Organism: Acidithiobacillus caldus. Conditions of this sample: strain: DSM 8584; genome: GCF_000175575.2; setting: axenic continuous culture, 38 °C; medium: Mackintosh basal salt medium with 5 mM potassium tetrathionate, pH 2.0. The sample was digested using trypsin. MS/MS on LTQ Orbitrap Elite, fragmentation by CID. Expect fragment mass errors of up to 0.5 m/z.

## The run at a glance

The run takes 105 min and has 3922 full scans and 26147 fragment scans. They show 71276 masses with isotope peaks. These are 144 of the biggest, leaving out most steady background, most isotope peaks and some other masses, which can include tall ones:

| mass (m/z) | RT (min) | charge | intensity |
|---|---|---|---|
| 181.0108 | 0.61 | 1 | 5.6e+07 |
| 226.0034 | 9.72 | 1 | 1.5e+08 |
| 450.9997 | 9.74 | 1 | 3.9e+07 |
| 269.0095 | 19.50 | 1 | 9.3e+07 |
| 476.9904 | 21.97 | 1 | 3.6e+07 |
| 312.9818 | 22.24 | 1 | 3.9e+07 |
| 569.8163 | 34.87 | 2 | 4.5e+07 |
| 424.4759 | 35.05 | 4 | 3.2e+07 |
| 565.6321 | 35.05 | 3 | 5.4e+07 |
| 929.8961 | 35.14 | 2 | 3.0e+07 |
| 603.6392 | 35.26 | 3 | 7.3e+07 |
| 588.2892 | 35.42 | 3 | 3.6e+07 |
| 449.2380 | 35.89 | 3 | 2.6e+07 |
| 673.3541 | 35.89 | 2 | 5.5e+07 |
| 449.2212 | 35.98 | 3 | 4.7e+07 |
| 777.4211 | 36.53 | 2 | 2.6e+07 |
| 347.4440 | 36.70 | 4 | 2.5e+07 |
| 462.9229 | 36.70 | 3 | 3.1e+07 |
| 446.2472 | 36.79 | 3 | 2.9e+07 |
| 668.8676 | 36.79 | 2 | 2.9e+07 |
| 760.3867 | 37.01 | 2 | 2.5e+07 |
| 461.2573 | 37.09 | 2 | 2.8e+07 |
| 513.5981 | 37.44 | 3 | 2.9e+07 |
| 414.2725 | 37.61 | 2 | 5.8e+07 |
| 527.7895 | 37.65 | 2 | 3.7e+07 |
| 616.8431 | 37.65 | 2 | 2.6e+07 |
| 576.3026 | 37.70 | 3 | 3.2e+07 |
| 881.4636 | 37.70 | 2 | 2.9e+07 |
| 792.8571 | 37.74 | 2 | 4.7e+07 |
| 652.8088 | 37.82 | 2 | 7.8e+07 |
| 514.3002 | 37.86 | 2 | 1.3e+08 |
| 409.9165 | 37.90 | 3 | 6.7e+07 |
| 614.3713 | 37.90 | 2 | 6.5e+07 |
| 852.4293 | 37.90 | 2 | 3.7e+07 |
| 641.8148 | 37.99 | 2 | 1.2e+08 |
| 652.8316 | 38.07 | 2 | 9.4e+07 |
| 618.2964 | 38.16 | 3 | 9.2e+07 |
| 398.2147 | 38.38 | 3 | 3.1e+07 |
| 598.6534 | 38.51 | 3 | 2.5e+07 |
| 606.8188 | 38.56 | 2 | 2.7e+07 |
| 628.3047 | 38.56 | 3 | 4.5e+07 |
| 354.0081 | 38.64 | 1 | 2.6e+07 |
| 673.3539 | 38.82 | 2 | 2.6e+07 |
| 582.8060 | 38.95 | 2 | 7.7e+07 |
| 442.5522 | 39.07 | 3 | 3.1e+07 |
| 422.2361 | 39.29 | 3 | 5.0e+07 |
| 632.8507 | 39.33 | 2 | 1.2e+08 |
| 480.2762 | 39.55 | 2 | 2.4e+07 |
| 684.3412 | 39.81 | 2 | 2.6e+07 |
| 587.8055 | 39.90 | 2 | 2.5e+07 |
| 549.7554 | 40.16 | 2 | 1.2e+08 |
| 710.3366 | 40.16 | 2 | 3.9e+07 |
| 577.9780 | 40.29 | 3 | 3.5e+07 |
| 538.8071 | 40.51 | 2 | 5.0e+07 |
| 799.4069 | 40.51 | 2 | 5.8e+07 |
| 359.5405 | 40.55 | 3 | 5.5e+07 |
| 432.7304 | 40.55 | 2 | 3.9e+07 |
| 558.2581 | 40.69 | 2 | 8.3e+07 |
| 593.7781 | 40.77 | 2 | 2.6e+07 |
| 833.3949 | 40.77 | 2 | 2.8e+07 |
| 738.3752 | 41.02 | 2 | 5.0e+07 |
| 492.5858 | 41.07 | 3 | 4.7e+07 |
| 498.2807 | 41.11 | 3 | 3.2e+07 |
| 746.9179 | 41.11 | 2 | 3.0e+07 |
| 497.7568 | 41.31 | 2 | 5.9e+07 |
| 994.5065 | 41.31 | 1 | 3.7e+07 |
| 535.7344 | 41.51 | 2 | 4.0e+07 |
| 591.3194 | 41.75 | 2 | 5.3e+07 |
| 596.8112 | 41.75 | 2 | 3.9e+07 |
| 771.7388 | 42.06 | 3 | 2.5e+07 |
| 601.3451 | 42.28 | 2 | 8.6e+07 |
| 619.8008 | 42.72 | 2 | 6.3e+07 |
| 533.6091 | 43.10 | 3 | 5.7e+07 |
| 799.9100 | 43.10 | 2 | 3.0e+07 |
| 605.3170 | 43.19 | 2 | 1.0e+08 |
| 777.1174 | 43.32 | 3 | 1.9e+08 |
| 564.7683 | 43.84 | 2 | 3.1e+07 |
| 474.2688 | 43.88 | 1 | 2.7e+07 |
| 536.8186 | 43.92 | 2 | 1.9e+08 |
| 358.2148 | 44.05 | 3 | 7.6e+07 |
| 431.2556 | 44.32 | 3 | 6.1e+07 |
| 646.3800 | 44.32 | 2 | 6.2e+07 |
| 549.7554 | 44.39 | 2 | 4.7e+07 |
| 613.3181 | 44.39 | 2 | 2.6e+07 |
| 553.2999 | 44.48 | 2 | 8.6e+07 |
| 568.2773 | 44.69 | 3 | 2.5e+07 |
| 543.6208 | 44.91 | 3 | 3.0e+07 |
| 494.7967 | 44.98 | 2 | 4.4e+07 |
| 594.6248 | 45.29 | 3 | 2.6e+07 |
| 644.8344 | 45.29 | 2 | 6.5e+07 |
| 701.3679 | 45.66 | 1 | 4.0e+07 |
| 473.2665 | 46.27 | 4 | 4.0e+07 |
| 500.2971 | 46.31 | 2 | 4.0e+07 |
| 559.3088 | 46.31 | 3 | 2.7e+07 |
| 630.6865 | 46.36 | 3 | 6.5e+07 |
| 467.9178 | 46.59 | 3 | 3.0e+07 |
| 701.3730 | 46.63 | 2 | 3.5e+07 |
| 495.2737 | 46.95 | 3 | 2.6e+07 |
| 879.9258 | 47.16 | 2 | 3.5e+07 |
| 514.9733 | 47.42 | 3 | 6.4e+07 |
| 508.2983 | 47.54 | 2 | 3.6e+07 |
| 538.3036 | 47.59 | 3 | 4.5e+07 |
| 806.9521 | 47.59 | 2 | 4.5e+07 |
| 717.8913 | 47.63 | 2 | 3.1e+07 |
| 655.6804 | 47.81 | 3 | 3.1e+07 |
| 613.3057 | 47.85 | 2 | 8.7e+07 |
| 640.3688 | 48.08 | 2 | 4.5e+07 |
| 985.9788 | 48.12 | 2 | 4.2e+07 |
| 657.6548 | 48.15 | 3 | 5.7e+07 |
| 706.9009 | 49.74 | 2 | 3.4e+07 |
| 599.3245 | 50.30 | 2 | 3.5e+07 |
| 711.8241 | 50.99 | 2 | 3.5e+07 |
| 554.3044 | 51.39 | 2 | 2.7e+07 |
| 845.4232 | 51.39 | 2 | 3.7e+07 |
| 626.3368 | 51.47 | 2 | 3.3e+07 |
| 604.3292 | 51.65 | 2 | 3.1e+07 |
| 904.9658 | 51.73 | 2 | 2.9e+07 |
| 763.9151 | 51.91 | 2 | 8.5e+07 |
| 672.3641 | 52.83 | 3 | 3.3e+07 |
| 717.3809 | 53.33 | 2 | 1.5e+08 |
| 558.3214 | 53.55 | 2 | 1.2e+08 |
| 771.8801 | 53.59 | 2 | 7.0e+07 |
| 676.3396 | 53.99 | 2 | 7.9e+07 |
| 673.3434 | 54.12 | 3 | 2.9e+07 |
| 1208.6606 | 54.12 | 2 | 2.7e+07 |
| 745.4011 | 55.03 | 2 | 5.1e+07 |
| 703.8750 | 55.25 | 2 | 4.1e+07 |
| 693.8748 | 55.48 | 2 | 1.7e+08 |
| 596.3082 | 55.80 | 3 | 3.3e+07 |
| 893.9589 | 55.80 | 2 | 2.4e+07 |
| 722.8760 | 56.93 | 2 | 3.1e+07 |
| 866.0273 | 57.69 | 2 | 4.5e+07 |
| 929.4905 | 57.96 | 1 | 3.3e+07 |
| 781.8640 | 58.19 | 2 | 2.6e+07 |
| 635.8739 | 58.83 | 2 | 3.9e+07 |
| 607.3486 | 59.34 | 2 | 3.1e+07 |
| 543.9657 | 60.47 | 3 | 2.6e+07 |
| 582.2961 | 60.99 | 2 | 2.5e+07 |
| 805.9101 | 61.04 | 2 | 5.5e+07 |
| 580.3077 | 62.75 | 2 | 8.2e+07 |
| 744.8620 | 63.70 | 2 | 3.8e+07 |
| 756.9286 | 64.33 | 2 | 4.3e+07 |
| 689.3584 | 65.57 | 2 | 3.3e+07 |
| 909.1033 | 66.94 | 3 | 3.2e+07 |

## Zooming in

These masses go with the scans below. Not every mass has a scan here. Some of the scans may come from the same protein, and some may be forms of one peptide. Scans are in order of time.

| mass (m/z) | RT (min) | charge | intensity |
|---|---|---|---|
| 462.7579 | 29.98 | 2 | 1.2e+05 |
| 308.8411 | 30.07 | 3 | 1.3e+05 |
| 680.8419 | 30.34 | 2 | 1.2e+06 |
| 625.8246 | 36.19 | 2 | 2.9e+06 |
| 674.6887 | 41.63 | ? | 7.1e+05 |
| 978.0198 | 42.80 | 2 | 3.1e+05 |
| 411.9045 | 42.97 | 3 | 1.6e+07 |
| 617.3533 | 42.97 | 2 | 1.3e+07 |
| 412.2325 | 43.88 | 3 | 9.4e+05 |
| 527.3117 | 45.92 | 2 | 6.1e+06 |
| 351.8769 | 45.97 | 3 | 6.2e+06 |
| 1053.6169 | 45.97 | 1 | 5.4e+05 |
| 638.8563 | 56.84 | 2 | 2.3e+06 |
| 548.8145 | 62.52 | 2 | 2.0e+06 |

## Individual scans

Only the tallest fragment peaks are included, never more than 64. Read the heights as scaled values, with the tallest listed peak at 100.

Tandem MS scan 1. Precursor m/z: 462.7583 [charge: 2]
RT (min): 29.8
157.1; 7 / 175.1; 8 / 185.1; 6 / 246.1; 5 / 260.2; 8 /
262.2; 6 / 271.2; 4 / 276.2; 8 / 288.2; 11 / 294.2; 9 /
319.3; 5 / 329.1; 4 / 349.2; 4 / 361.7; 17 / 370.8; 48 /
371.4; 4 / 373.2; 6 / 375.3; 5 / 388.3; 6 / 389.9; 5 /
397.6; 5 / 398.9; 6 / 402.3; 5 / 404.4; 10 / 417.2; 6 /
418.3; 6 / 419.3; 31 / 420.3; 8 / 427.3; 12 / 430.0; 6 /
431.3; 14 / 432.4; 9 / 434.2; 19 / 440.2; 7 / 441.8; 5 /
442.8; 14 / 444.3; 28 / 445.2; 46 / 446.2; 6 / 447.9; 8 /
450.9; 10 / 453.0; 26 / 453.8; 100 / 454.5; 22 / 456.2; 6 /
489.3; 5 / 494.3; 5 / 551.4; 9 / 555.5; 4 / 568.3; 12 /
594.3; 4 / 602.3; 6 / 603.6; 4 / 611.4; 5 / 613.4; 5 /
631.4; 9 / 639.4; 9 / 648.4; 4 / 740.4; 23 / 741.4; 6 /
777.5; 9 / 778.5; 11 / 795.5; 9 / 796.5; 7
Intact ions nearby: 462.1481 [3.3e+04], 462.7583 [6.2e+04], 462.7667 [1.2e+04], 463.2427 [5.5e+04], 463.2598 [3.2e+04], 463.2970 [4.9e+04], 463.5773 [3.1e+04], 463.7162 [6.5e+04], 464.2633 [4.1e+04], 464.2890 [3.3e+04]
Ions assigned: 185.1 -> b2 | 276.2 -> y2-18 | 294.2 -> y2 | 361.7 -> y6-18^2 | 370.8 -> y6^2 | 427.3 -> y7^2 | 431.3 -> y3 | 453.8 -> precursor-18^2 | 494.3 -> b5 | 568.3 -> y4 | 613.4 -> b6-18 | 631.4 -> b6 | 639.4 -> y5 | 740.4 -> y6 | 741.4 -> y6+i | 778.5 -> b7
Best hit: ALTAHHFK
Assignment confidence: very strong, 99%
Close rivals: none found

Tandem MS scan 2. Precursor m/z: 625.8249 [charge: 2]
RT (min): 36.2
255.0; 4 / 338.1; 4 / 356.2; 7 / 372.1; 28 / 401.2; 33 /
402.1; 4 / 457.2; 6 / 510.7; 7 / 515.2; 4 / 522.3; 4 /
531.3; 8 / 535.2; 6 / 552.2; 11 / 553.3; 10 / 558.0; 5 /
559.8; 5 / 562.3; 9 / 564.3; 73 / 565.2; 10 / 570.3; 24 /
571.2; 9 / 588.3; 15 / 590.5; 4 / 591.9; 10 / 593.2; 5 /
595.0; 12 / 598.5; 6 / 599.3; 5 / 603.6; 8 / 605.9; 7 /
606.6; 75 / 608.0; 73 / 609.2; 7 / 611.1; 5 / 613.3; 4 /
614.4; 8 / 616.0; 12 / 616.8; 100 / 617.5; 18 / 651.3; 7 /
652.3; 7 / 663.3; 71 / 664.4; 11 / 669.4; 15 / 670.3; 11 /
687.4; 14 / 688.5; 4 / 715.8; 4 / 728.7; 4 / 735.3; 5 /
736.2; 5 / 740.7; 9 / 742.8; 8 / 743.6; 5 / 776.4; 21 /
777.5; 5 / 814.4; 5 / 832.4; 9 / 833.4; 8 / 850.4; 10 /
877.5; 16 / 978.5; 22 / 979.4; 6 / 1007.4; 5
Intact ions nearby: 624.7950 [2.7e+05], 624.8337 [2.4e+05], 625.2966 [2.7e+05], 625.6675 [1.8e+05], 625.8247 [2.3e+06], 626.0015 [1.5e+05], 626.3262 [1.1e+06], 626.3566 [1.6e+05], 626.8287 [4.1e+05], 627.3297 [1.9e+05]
Ions assigned: 255.0 -> b3-18 | 356.2 -> b4-18 | 401.2 -> y3 | 402.1 -> y3+i | 457.2 -> b5-18 | 564.3 -> y4 | 565.2 -> y4+i | 570.3 -> b6-18 | 588.3 -> b6 | 616.8 -> precursor-18^2 | 663.3 -> y5 | 664.4 -> y5+i | 669.4 -> b7-18 | 687.4 -> b7 | 688.5 -> b7+i | 776.4 -> y6 | 777.5 -> y6+i | 832.4 -> b8-18 | 850.4 -> b8 | 877.5 -> y7 | 978.5 -> y8 | 979.4 -> y8+i
Best hit: NGTTTIVYPER
Assignment confidence: very strong, 99%
Close rivals: none found

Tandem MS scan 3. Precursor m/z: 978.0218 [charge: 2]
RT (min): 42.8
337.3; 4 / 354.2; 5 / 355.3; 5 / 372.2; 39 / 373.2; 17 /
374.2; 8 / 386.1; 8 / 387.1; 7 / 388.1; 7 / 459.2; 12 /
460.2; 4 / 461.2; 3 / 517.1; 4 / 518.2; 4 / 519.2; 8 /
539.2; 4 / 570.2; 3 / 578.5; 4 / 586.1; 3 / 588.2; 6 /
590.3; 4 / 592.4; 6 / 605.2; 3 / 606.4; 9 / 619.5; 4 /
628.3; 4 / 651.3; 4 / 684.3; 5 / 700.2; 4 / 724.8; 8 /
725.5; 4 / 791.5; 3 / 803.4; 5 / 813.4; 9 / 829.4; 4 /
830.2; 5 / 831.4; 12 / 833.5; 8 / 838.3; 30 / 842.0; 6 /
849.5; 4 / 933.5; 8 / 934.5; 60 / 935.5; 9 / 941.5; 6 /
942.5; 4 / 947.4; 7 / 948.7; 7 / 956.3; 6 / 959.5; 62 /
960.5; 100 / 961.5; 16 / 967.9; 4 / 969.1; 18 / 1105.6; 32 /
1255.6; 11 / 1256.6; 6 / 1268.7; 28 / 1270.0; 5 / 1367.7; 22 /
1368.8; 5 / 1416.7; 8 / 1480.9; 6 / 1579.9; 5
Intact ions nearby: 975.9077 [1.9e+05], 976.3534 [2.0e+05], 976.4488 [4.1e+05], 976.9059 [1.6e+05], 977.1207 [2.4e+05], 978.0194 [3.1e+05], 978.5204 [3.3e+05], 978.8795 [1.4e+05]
Against scan 2, the neutral mass is about 704.39 Da heavier. The peaks in common include scan 2's b6. Shifted by that mass: that scan's y3 to 1105.6 (y9 here), y4 to 1268.7 (y10 here), y5 to 1367.7 (y11 here), y6 to 1480.9 (y12 here).
Ions assigned: 374.2 -> b4 | 539.2 -> y4 | 570.2 -> b6-18 | 588.2 -> b6 | 592.4 -> y5-18 | 684.3 -> y11^2 | 791.5 -> y13^2 | 842.0 -> y14^2 | 947.4 -> b9 | 969.1 -> precursor-18^2 | 1105.6 -> y9 | 1268.7 -> y10 | 1367.7 -> y11 | 1368.8 -> y11+i | 1416.7 -> b13 | 1480.9 -> y12 | 1579.9 -> b14
Best hit: NGTTTIVYPERIAYTQK
Assignment confidence: very strong, 99%
Close rivals: none found

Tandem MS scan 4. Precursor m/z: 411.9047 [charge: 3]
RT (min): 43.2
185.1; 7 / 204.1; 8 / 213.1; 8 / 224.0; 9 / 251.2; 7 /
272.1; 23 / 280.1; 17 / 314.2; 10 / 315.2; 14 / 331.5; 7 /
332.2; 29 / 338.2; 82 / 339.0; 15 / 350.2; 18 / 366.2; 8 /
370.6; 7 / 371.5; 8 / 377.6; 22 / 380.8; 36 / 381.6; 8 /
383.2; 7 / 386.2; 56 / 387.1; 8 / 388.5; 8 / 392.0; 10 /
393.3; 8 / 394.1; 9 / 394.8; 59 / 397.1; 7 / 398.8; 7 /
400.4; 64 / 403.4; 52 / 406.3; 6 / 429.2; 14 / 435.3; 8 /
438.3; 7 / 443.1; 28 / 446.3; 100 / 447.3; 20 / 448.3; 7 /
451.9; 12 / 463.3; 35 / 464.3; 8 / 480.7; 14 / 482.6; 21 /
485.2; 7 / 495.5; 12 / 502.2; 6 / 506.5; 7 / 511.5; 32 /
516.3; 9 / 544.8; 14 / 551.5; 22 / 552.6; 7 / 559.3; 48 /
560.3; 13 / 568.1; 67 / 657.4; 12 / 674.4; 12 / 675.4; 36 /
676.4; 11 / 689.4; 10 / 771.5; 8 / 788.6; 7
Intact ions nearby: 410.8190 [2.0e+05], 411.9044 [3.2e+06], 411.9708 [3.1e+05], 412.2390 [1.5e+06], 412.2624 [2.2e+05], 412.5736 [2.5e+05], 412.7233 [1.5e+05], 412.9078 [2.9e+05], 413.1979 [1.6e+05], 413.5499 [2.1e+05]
Ions assigned: 204.1 -> y2 | 213.1 -> b2 | 280.1 -> y5^2 | 314.2 -> y3-18 | 332.2 -> y3 | 350.2 -> b3 | 386.2 -> y7^2 | 394.8 -> b7^2 | 429.2 -> y4-17 | 435.3 -> a4 | 446.3 -> y4 | 447.3 -> y4+i | 451.9 -> b8^2 | 463.3 -> b4 | 464.3 -> b4+i | 511.5 -> y9^2 | 544.8 -> b10^2 | 559.3 -> y5 | 568.1 -> y10^2 | 657.4 -> b6-18 or y6-17 | 674.4 -> y6 | 675.4 -> b6 | 676.4 -> b6+i | 771.5 -> y7 | 788.6 -> b7
Best hit: VLHIPDLNQGK
Assignment confidence: very strong, 99%
Close rivals: none found

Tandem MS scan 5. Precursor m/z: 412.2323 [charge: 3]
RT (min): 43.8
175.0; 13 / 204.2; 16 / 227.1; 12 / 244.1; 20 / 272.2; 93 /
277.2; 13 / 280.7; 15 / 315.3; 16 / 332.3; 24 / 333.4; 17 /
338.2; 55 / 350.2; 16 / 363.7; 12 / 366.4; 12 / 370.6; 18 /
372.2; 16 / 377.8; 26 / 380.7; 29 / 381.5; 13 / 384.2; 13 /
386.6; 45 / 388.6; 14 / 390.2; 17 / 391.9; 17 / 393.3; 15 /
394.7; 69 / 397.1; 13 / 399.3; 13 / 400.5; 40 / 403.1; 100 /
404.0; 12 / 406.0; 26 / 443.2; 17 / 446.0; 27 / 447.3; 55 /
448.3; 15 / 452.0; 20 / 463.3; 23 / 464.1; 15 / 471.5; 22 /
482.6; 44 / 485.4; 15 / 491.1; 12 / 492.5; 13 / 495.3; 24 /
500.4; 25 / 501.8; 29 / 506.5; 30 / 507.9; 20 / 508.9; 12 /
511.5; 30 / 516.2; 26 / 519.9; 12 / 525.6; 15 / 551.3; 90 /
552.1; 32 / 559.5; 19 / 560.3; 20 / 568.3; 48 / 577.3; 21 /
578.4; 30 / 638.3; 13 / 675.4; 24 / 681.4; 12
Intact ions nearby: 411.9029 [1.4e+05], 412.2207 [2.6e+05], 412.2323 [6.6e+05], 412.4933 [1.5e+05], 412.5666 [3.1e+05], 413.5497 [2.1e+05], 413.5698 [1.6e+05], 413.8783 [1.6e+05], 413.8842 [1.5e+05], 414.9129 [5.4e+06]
Relative to scan 4, the neutral mass is about 0.98 Da heavier. The peaks in common include scan 4's b3, b4, b7^2, y2, y3, y7^2 and y10^2.
Ions assigned: 204.2 -> y2 | 280.7 -> y5^2 or b5^2 | 332.3 -> y3 | 338.2 -> y6^2 or b6^2 | 350.2 -> b3 | 386.6 -> y7^2 | 394.7 -> b7^2 | 447.3 -> y4 | 448.3 -> y4+i | 463.3 -> b4 | 560.3 -> y5 or b5 | 568.3 -> y10^2 | 675.4 -> y6 or b6
Best hit: VLHIPDLN[Deamidated]QGK
Assignment confidence: weak, 60%
Close rivals: VLHIPDLNQ[Deamidated]GK (very weak, 35%)
Positional isomers that this scan does not fully resolve.

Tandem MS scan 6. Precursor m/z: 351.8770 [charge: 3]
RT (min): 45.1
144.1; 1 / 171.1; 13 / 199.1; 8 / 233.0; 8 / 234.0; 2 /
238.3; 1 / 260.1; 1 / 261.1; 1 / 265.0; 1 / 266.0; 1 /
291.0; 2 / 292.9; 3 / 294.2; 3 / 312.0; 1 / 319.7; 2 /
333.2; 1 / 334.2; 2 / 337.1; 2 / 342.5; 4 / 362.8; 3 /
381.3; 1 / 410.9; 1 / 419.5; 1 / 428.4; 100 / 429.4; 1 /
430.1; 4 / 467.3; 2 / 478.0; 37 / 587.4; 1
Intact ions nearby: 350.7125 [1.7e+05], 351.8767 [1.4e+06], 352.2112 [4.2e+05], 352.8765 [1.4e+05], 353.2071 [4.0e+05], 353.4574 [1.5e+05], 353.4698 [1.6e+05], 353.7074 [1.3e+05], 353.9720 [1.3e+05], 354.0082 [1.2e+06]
Ions assigned: 171.1 -> a2 | 199.1 -> b2 | 294.2 -> y5^2 | 362.8 -> y6^2 | 428.4 -> y7^2 | 478.0 -> y8^2
Best hit: VVMHLDVLK
Assignment confidence: very strong, 99%
Close rivals: none found

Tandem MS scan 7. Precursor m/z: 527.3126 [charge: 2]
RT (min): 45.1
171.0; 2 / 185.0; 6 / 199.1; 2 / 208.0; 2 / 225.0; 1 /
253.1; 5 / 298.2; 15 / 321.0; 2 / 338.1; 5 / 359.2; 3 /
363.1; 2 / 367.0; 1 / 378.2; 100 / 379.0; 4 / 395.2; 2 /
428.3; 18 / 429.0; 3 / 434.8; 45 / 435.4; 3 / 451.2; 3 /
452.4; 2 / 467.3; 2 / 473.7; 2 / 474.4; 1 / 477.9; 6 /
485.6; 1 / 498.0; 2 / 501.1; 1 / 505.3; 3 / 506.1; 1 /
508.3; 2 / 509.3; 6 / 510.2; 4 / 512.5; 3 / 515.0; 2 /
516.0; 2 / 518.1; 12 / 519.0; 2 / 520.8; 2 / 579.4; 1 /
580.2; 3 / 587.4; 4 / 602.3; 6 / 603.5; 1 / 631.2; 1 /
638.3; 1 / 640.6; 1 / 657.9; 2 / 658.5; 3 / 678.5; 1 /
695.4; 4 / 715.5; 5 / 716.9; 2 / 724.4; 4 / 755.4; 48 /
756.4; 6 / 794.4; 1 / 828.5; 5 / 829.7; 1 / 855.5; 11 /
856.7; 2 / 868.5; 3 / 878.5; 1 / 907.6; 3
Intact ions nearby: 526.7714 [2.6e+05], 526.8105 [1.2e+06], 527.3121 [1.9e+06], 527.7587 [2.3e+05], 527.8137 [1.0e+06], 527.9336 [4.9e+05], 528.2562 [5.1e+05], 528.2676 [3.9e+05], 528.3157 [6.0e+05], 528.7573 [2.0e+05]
Ions assigned: 359.2 -> y3 | 428.3 -> y7^2 | 477.9 -> y8^2 | 518.1 -> precursor-18^2 | 580.2 -> b5 | 587.4 -> y5 | 695.4 -> b6 | 724.4 -> y6 | 855.5 -> y7 | 907.6 -> b8
Best hit: VVMHLDVLK
Assignment confidence: very strong, 99%
Close rivals: none found

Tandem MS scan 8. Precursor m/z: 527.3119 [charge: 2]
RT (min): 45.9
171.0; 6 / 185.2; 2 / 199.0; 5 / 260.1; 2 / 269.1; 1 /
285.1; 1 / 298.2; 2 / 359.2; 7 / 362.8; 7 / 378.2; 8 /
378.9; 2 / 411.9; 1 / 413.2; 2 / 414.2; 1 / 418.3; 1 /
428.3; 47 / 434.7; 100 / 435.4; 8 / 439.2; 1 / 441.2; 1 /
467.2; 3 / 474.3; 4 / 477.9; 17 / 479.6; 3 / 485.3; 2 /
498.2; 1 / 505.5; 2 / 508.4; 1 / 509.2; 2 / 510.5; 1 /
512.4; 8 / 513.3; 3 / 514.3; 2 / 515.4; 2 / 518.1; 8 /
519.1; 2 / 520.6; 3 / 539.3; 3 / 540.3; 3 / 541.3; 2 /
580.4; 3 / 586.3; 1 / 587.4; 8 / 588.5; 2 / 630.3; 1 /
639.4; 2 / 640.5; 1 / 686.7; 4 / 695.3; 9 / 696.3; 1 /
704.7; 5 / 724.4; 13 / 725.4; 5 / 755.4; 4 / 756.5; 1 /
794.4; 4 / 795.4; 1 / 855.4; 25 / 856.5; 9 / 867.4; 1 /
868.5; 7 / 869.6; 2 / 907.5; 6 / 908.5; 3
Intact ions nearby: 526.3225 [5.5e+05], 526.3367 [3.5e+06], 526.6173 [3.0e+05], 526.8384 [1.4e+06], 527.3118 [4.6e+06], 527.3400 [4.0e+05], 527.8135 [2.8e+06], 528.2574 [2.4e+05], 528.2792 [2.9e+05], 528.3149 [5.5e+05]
Same neutral mass as scan 6, in a different charge state. The peaks in common include scan 6's b2, y6^2, y7^2 and y8^2.
Ions assigned: 171.0 -> a2 | 199.0 -> b2 | 359.2 -> y3 | 362.8 -> y6^2 | 428.3 -> y7^2 | 467.2 -> b4 | 474.3 -> y4 | 477.9 -> y8^2 | 518.1 -> precursor-18^2 | 580.4 -> b5 | 587.4 -> y5 | 588.5 -> y5+i | 695.3 -> b6 | 696.3 -> b6+i | 724.4 -> y6 | 725.4 -> y6+i | 794.4 -> b7 | 795.4 -> b7+i | 855.4 -> y7 | 856.5 -> y7+i | 907.5 -> b8 | 908.5 -> b8+i
Best hit: VVMHLDVLK
Assignment confidence: very strong, 99%
Close rivals: none found

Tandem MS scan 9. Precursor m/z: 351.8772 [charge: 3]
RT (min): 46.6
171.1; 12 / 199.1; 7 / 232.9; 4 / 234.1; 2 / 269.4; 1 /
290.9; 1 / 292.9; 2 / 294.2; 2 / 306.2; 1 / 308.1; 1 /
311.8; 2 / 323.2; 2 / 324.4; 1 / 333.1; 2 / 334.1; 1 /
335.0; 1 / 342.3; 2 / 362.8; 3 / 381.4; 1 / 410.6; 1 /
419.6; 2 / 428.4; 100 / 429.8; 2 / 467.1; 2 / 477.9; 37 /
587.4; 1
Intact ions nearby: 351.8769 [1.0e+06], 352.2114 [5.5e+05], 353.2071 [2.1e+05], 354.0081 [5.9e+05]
The same neutral mass as scan 8, in a different charge state. Recurring here: that scan's b2, b4, y6^2, y7^2 and y8^2.
Ions assigned: 171.1 -> a2 | 199.1 -> b2 | 362.8 -> y6^2 | 428.4 -> y7^2 | 467.1 -> b4 | 477.9 -> y8^2
Best hit: VVMHLDVLK
Assignment confidence: very strong, 99%
Close rivals: none found

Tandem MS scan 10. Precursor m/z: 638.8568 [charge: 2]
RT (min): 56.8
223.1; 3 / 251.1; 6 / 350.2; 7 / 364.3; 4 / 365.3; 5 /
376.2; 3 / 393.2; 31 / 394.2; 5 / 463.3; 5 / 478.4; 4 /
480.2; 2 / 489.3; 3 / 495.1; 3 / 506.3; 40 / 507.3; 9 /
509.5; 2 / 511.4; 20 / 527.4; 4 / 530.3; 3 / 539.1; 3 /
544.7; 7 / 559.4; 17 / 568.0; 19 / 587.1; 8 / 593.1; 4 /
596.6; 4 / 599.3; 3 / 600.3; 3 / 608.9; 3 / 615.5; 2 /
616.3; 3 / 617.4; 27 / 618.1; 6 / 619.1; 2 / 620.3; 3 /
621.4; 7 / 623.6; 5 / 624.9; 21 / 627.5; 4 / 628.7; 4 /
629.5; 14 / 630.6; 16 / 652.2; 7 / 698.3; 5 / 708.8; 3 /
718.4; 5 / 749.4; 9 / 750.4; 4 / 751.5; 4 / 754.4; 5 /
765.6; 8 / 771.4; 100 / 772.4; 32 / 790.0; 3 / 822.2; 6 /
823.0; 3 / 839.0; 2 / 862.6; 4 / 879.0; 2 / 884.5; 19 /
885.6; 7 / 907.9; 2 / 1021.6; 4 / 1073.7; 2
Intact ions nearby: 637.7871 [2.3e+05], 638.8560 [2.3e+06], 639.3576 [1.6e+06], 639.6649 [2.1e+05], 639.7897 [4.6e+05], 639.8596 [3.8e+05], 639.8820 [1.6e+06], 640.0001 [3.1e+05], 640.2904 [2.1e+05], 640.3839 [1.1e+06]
Relative to scan 4, the neutral mass is about 43.01 Da heavier. The peaks in common include scan 4's y5, y7, y9^2 and y10^2. Shifted by that mass: scan 4's b3 to 393.2, b4 to 506.3, b6 to 718.4.
Ions assigned: 365.3 -> a3 | 393.2 -> b3 | 394.2 -> b3+i | 478.4 -> a4 | 506.3 -> b4 | 507.3 -> b4+i | 511.4 -> y9^2 | 559.4 -> y5 | 568.0 -> y10^2 | 718.4 -> b6 | 754.4 -> y7-17 | 771.4 -> y7 | 772.4 -> y7+i | 884.5 -> y8 | 885.6 -> y8+i | 1021.6 -> y9
Best hit: [Carbamyl]-VLHIPDLNQGK
Assignment confidence: strong, 85%
Close rivals: none found

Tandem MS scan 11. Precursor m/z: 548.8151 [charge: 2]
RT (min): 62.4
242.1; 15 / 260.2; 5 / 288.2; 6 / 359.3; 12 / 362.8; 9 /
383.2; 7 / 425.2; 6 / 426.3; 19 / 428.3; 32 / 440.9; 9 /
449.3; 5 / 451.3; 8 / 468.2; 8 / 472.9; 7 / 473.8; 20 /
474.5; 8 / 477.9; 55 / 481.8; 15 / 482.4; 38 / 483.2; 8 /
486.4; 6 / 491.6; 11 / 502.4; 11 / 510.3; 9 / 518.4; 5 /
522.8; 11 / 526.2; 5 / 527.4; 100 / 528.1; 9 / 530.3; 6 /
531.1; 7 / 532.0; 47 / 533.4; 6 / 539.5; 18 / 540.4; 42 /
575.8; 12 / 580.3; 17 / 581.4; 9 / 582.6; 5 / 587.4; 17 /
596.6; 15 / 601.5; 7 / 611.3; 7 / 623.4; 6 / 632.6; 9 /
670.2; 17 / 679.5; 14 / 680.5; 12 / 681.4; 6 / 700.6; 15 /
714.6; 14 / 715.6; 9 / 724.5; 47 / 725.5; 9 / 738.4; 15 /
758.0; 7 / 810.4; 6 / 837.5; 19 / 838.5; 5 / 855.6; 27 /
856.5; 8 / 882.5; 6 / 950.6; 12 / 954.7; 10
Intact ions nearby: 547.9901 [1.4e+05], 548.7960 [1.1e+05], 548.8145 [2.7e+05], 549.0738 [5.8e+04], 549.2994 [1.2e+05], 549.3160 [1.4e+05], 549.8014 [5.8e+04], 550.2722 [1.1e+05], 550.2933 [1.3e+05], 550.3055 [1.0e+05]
Against scan 7, this peptide measures about 43.01 Da heavier. Shared peaks include scan 7's y3, y5, y6, y7, y7^2 and y8^2. Shifted by that mass: that scan's b5 to 623.4, b6 to 738.4, b8 to 950.6.
Ions assigned: 242.1 -> b2 | 260.2 -> y2 | 359.3 -> y3 | 362.8 -> y6^2 | 428.3 -> y7^2 | 474.5 -> y4 | 477.9 -> y8^2 | 510.3 -> b4 | 587.4 -> y5 | 623.4 -> b5 | 724.5 -> y6 | 725.5 -> y6+i | 738.4 -> b6 | 837.5 -> b7 | 855.6 -> y7 | 856.5 -> y7+i | 950.6 -> b8 | 954.7 -> y8
Best hit: [Carbamyl]-VVMHLDVLK
Assignment confidence: moderate, 75%
Close rivals: none found

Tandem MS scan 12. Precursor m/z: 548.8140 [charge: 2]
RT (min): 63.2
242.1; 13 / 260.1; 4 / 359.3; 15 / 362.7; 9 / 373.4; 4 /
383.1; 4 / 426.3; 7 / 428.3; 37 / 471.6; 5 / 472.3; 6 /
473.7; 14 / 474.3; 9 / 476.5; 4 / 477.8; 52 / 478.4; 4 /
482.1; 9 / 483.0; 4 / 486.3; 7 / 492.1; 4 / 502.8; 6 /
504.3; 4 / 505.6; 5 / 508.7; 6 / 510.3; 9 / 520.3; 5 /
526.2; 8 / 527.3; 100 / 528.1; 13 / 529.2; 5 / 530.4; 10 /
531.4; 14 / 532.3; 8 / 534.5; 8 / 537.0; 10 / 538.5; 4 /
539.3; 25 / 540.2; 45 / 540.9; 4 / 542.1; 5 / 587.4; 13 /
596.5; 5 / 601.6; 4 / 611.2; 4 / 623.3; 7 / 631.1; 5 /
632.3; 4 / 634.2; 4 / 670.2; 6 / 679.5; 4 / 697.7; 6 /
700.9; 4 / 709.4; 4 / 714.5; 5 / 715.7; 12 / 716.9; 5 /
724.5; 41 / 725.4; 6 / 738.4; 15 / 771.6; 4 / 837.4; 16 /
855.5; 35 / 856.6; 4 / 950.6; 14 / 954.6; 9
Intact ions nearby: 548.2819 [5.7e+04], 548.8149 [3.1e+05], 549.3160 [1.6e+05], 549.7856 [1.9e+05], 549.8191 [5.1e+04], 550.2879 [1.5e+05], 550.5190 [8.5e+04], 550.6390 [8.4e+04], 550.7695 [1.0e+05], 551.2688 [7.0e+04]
Compared with scan 7, this peptide measures about 43.00 Da heavier. The peaks in common include that scan's y3, y5, y6, y7, y7^2 and y8^2. Moved by the same mass: that scan's b5 to 623.3, b6 to 738.4, b8 to 950.6.
Ions assigned: 242.1 -> b2 | 260.1 -> y2 | 359.3 -> y3 | 362.7 -> y6^2 | 428.3 -> y7^2 | 474.3 -> y4 | 477.8 -> y8^2 | 510.3 -> b4 | 540.2 -> precursor-18^2 | 587.4 -> y5 | 623.3 -> b5 | 724.5 -> y6 | 725.4 -> y6+i | 738.4 -> b6 | 837.4 -> b7 | 855.5 -> y7 | 856.6 -> y7+i | 950.6 -> b8 | 954.6 -> y8
Best hit: [Carbamyl]-VVMHLDVLK
Assignment confidence: moderate, 75%
Close rivals: none found

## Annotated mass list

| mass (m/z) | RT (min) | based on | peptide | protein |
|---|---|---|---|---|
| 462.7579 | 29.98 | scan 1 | ALTAHHFK | DUF302 domain-containing protein (A0A1E7YSG5) |
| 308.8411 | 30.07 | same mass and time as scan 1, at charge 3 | ALTAHHFK | DUF302 domain-containing protein (A0A1E7YSG5) |
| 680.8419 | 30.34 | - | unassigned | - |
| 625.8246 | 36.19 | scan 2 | NGTTTIVYPER | DUF302 domain-containing protein (A0A1E7YSG5) |
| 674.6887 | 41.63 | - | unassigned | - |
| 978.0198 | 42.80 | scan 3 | NGTTTIVYPERIAYTQK | DUF302 domain-containing protein (A0A1E7YSG5) |
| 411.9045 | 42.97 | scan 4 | VLHIPDLNQGK | DUF302 domain-containing protein (A0A1E7YSG5) |
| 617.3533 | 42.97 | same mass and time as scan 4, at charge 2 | VLHIPDLNQGK | DUF302 domain-containing protein (A0A1E7YSG5) |
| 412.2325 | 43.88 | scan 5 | VLHIPDLN[Deamidated]QGK (site uncertain) | DUF302 domain-containing protein (A0A1E7YSG5) |
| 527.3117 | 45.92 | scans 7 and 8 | VVMHLDVLK | DUF302 domain-containing protein (A0A1E7YSG5) |
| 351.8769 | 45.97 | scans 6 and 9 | VVMHLDVLK | DUF302 domain-containing protein (A0A1E7YSG5) |
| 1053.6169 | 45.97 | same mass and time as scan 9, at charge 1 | VVMHLDVLK | DUF302 domain-containing protein (A0A1E7YSG5) |
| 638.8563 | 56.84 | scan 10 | [Carbamyl]-VLHIPDLNQGK | DUF302 domain-containing protein (A0A1E7YSG5) |
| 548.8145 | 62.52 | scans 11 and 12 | [Carbamyl]-VVMHLDVLK (uncertain) | DUF302 domain-containing protein (A0A1E7YSG5), if the peptide is right |

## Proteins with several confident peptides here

- Scans 1, 2, 3, 4, 5, 6, 7, 8, 9 and 10: 5 peptides of DUF302 domain-containing protein (BAE27_10550, A0A1E7YSG5). These scans cover residues 31-47, 55-65 and 104-120 of its 145 residues. Scans 11 and 12 may belong here too.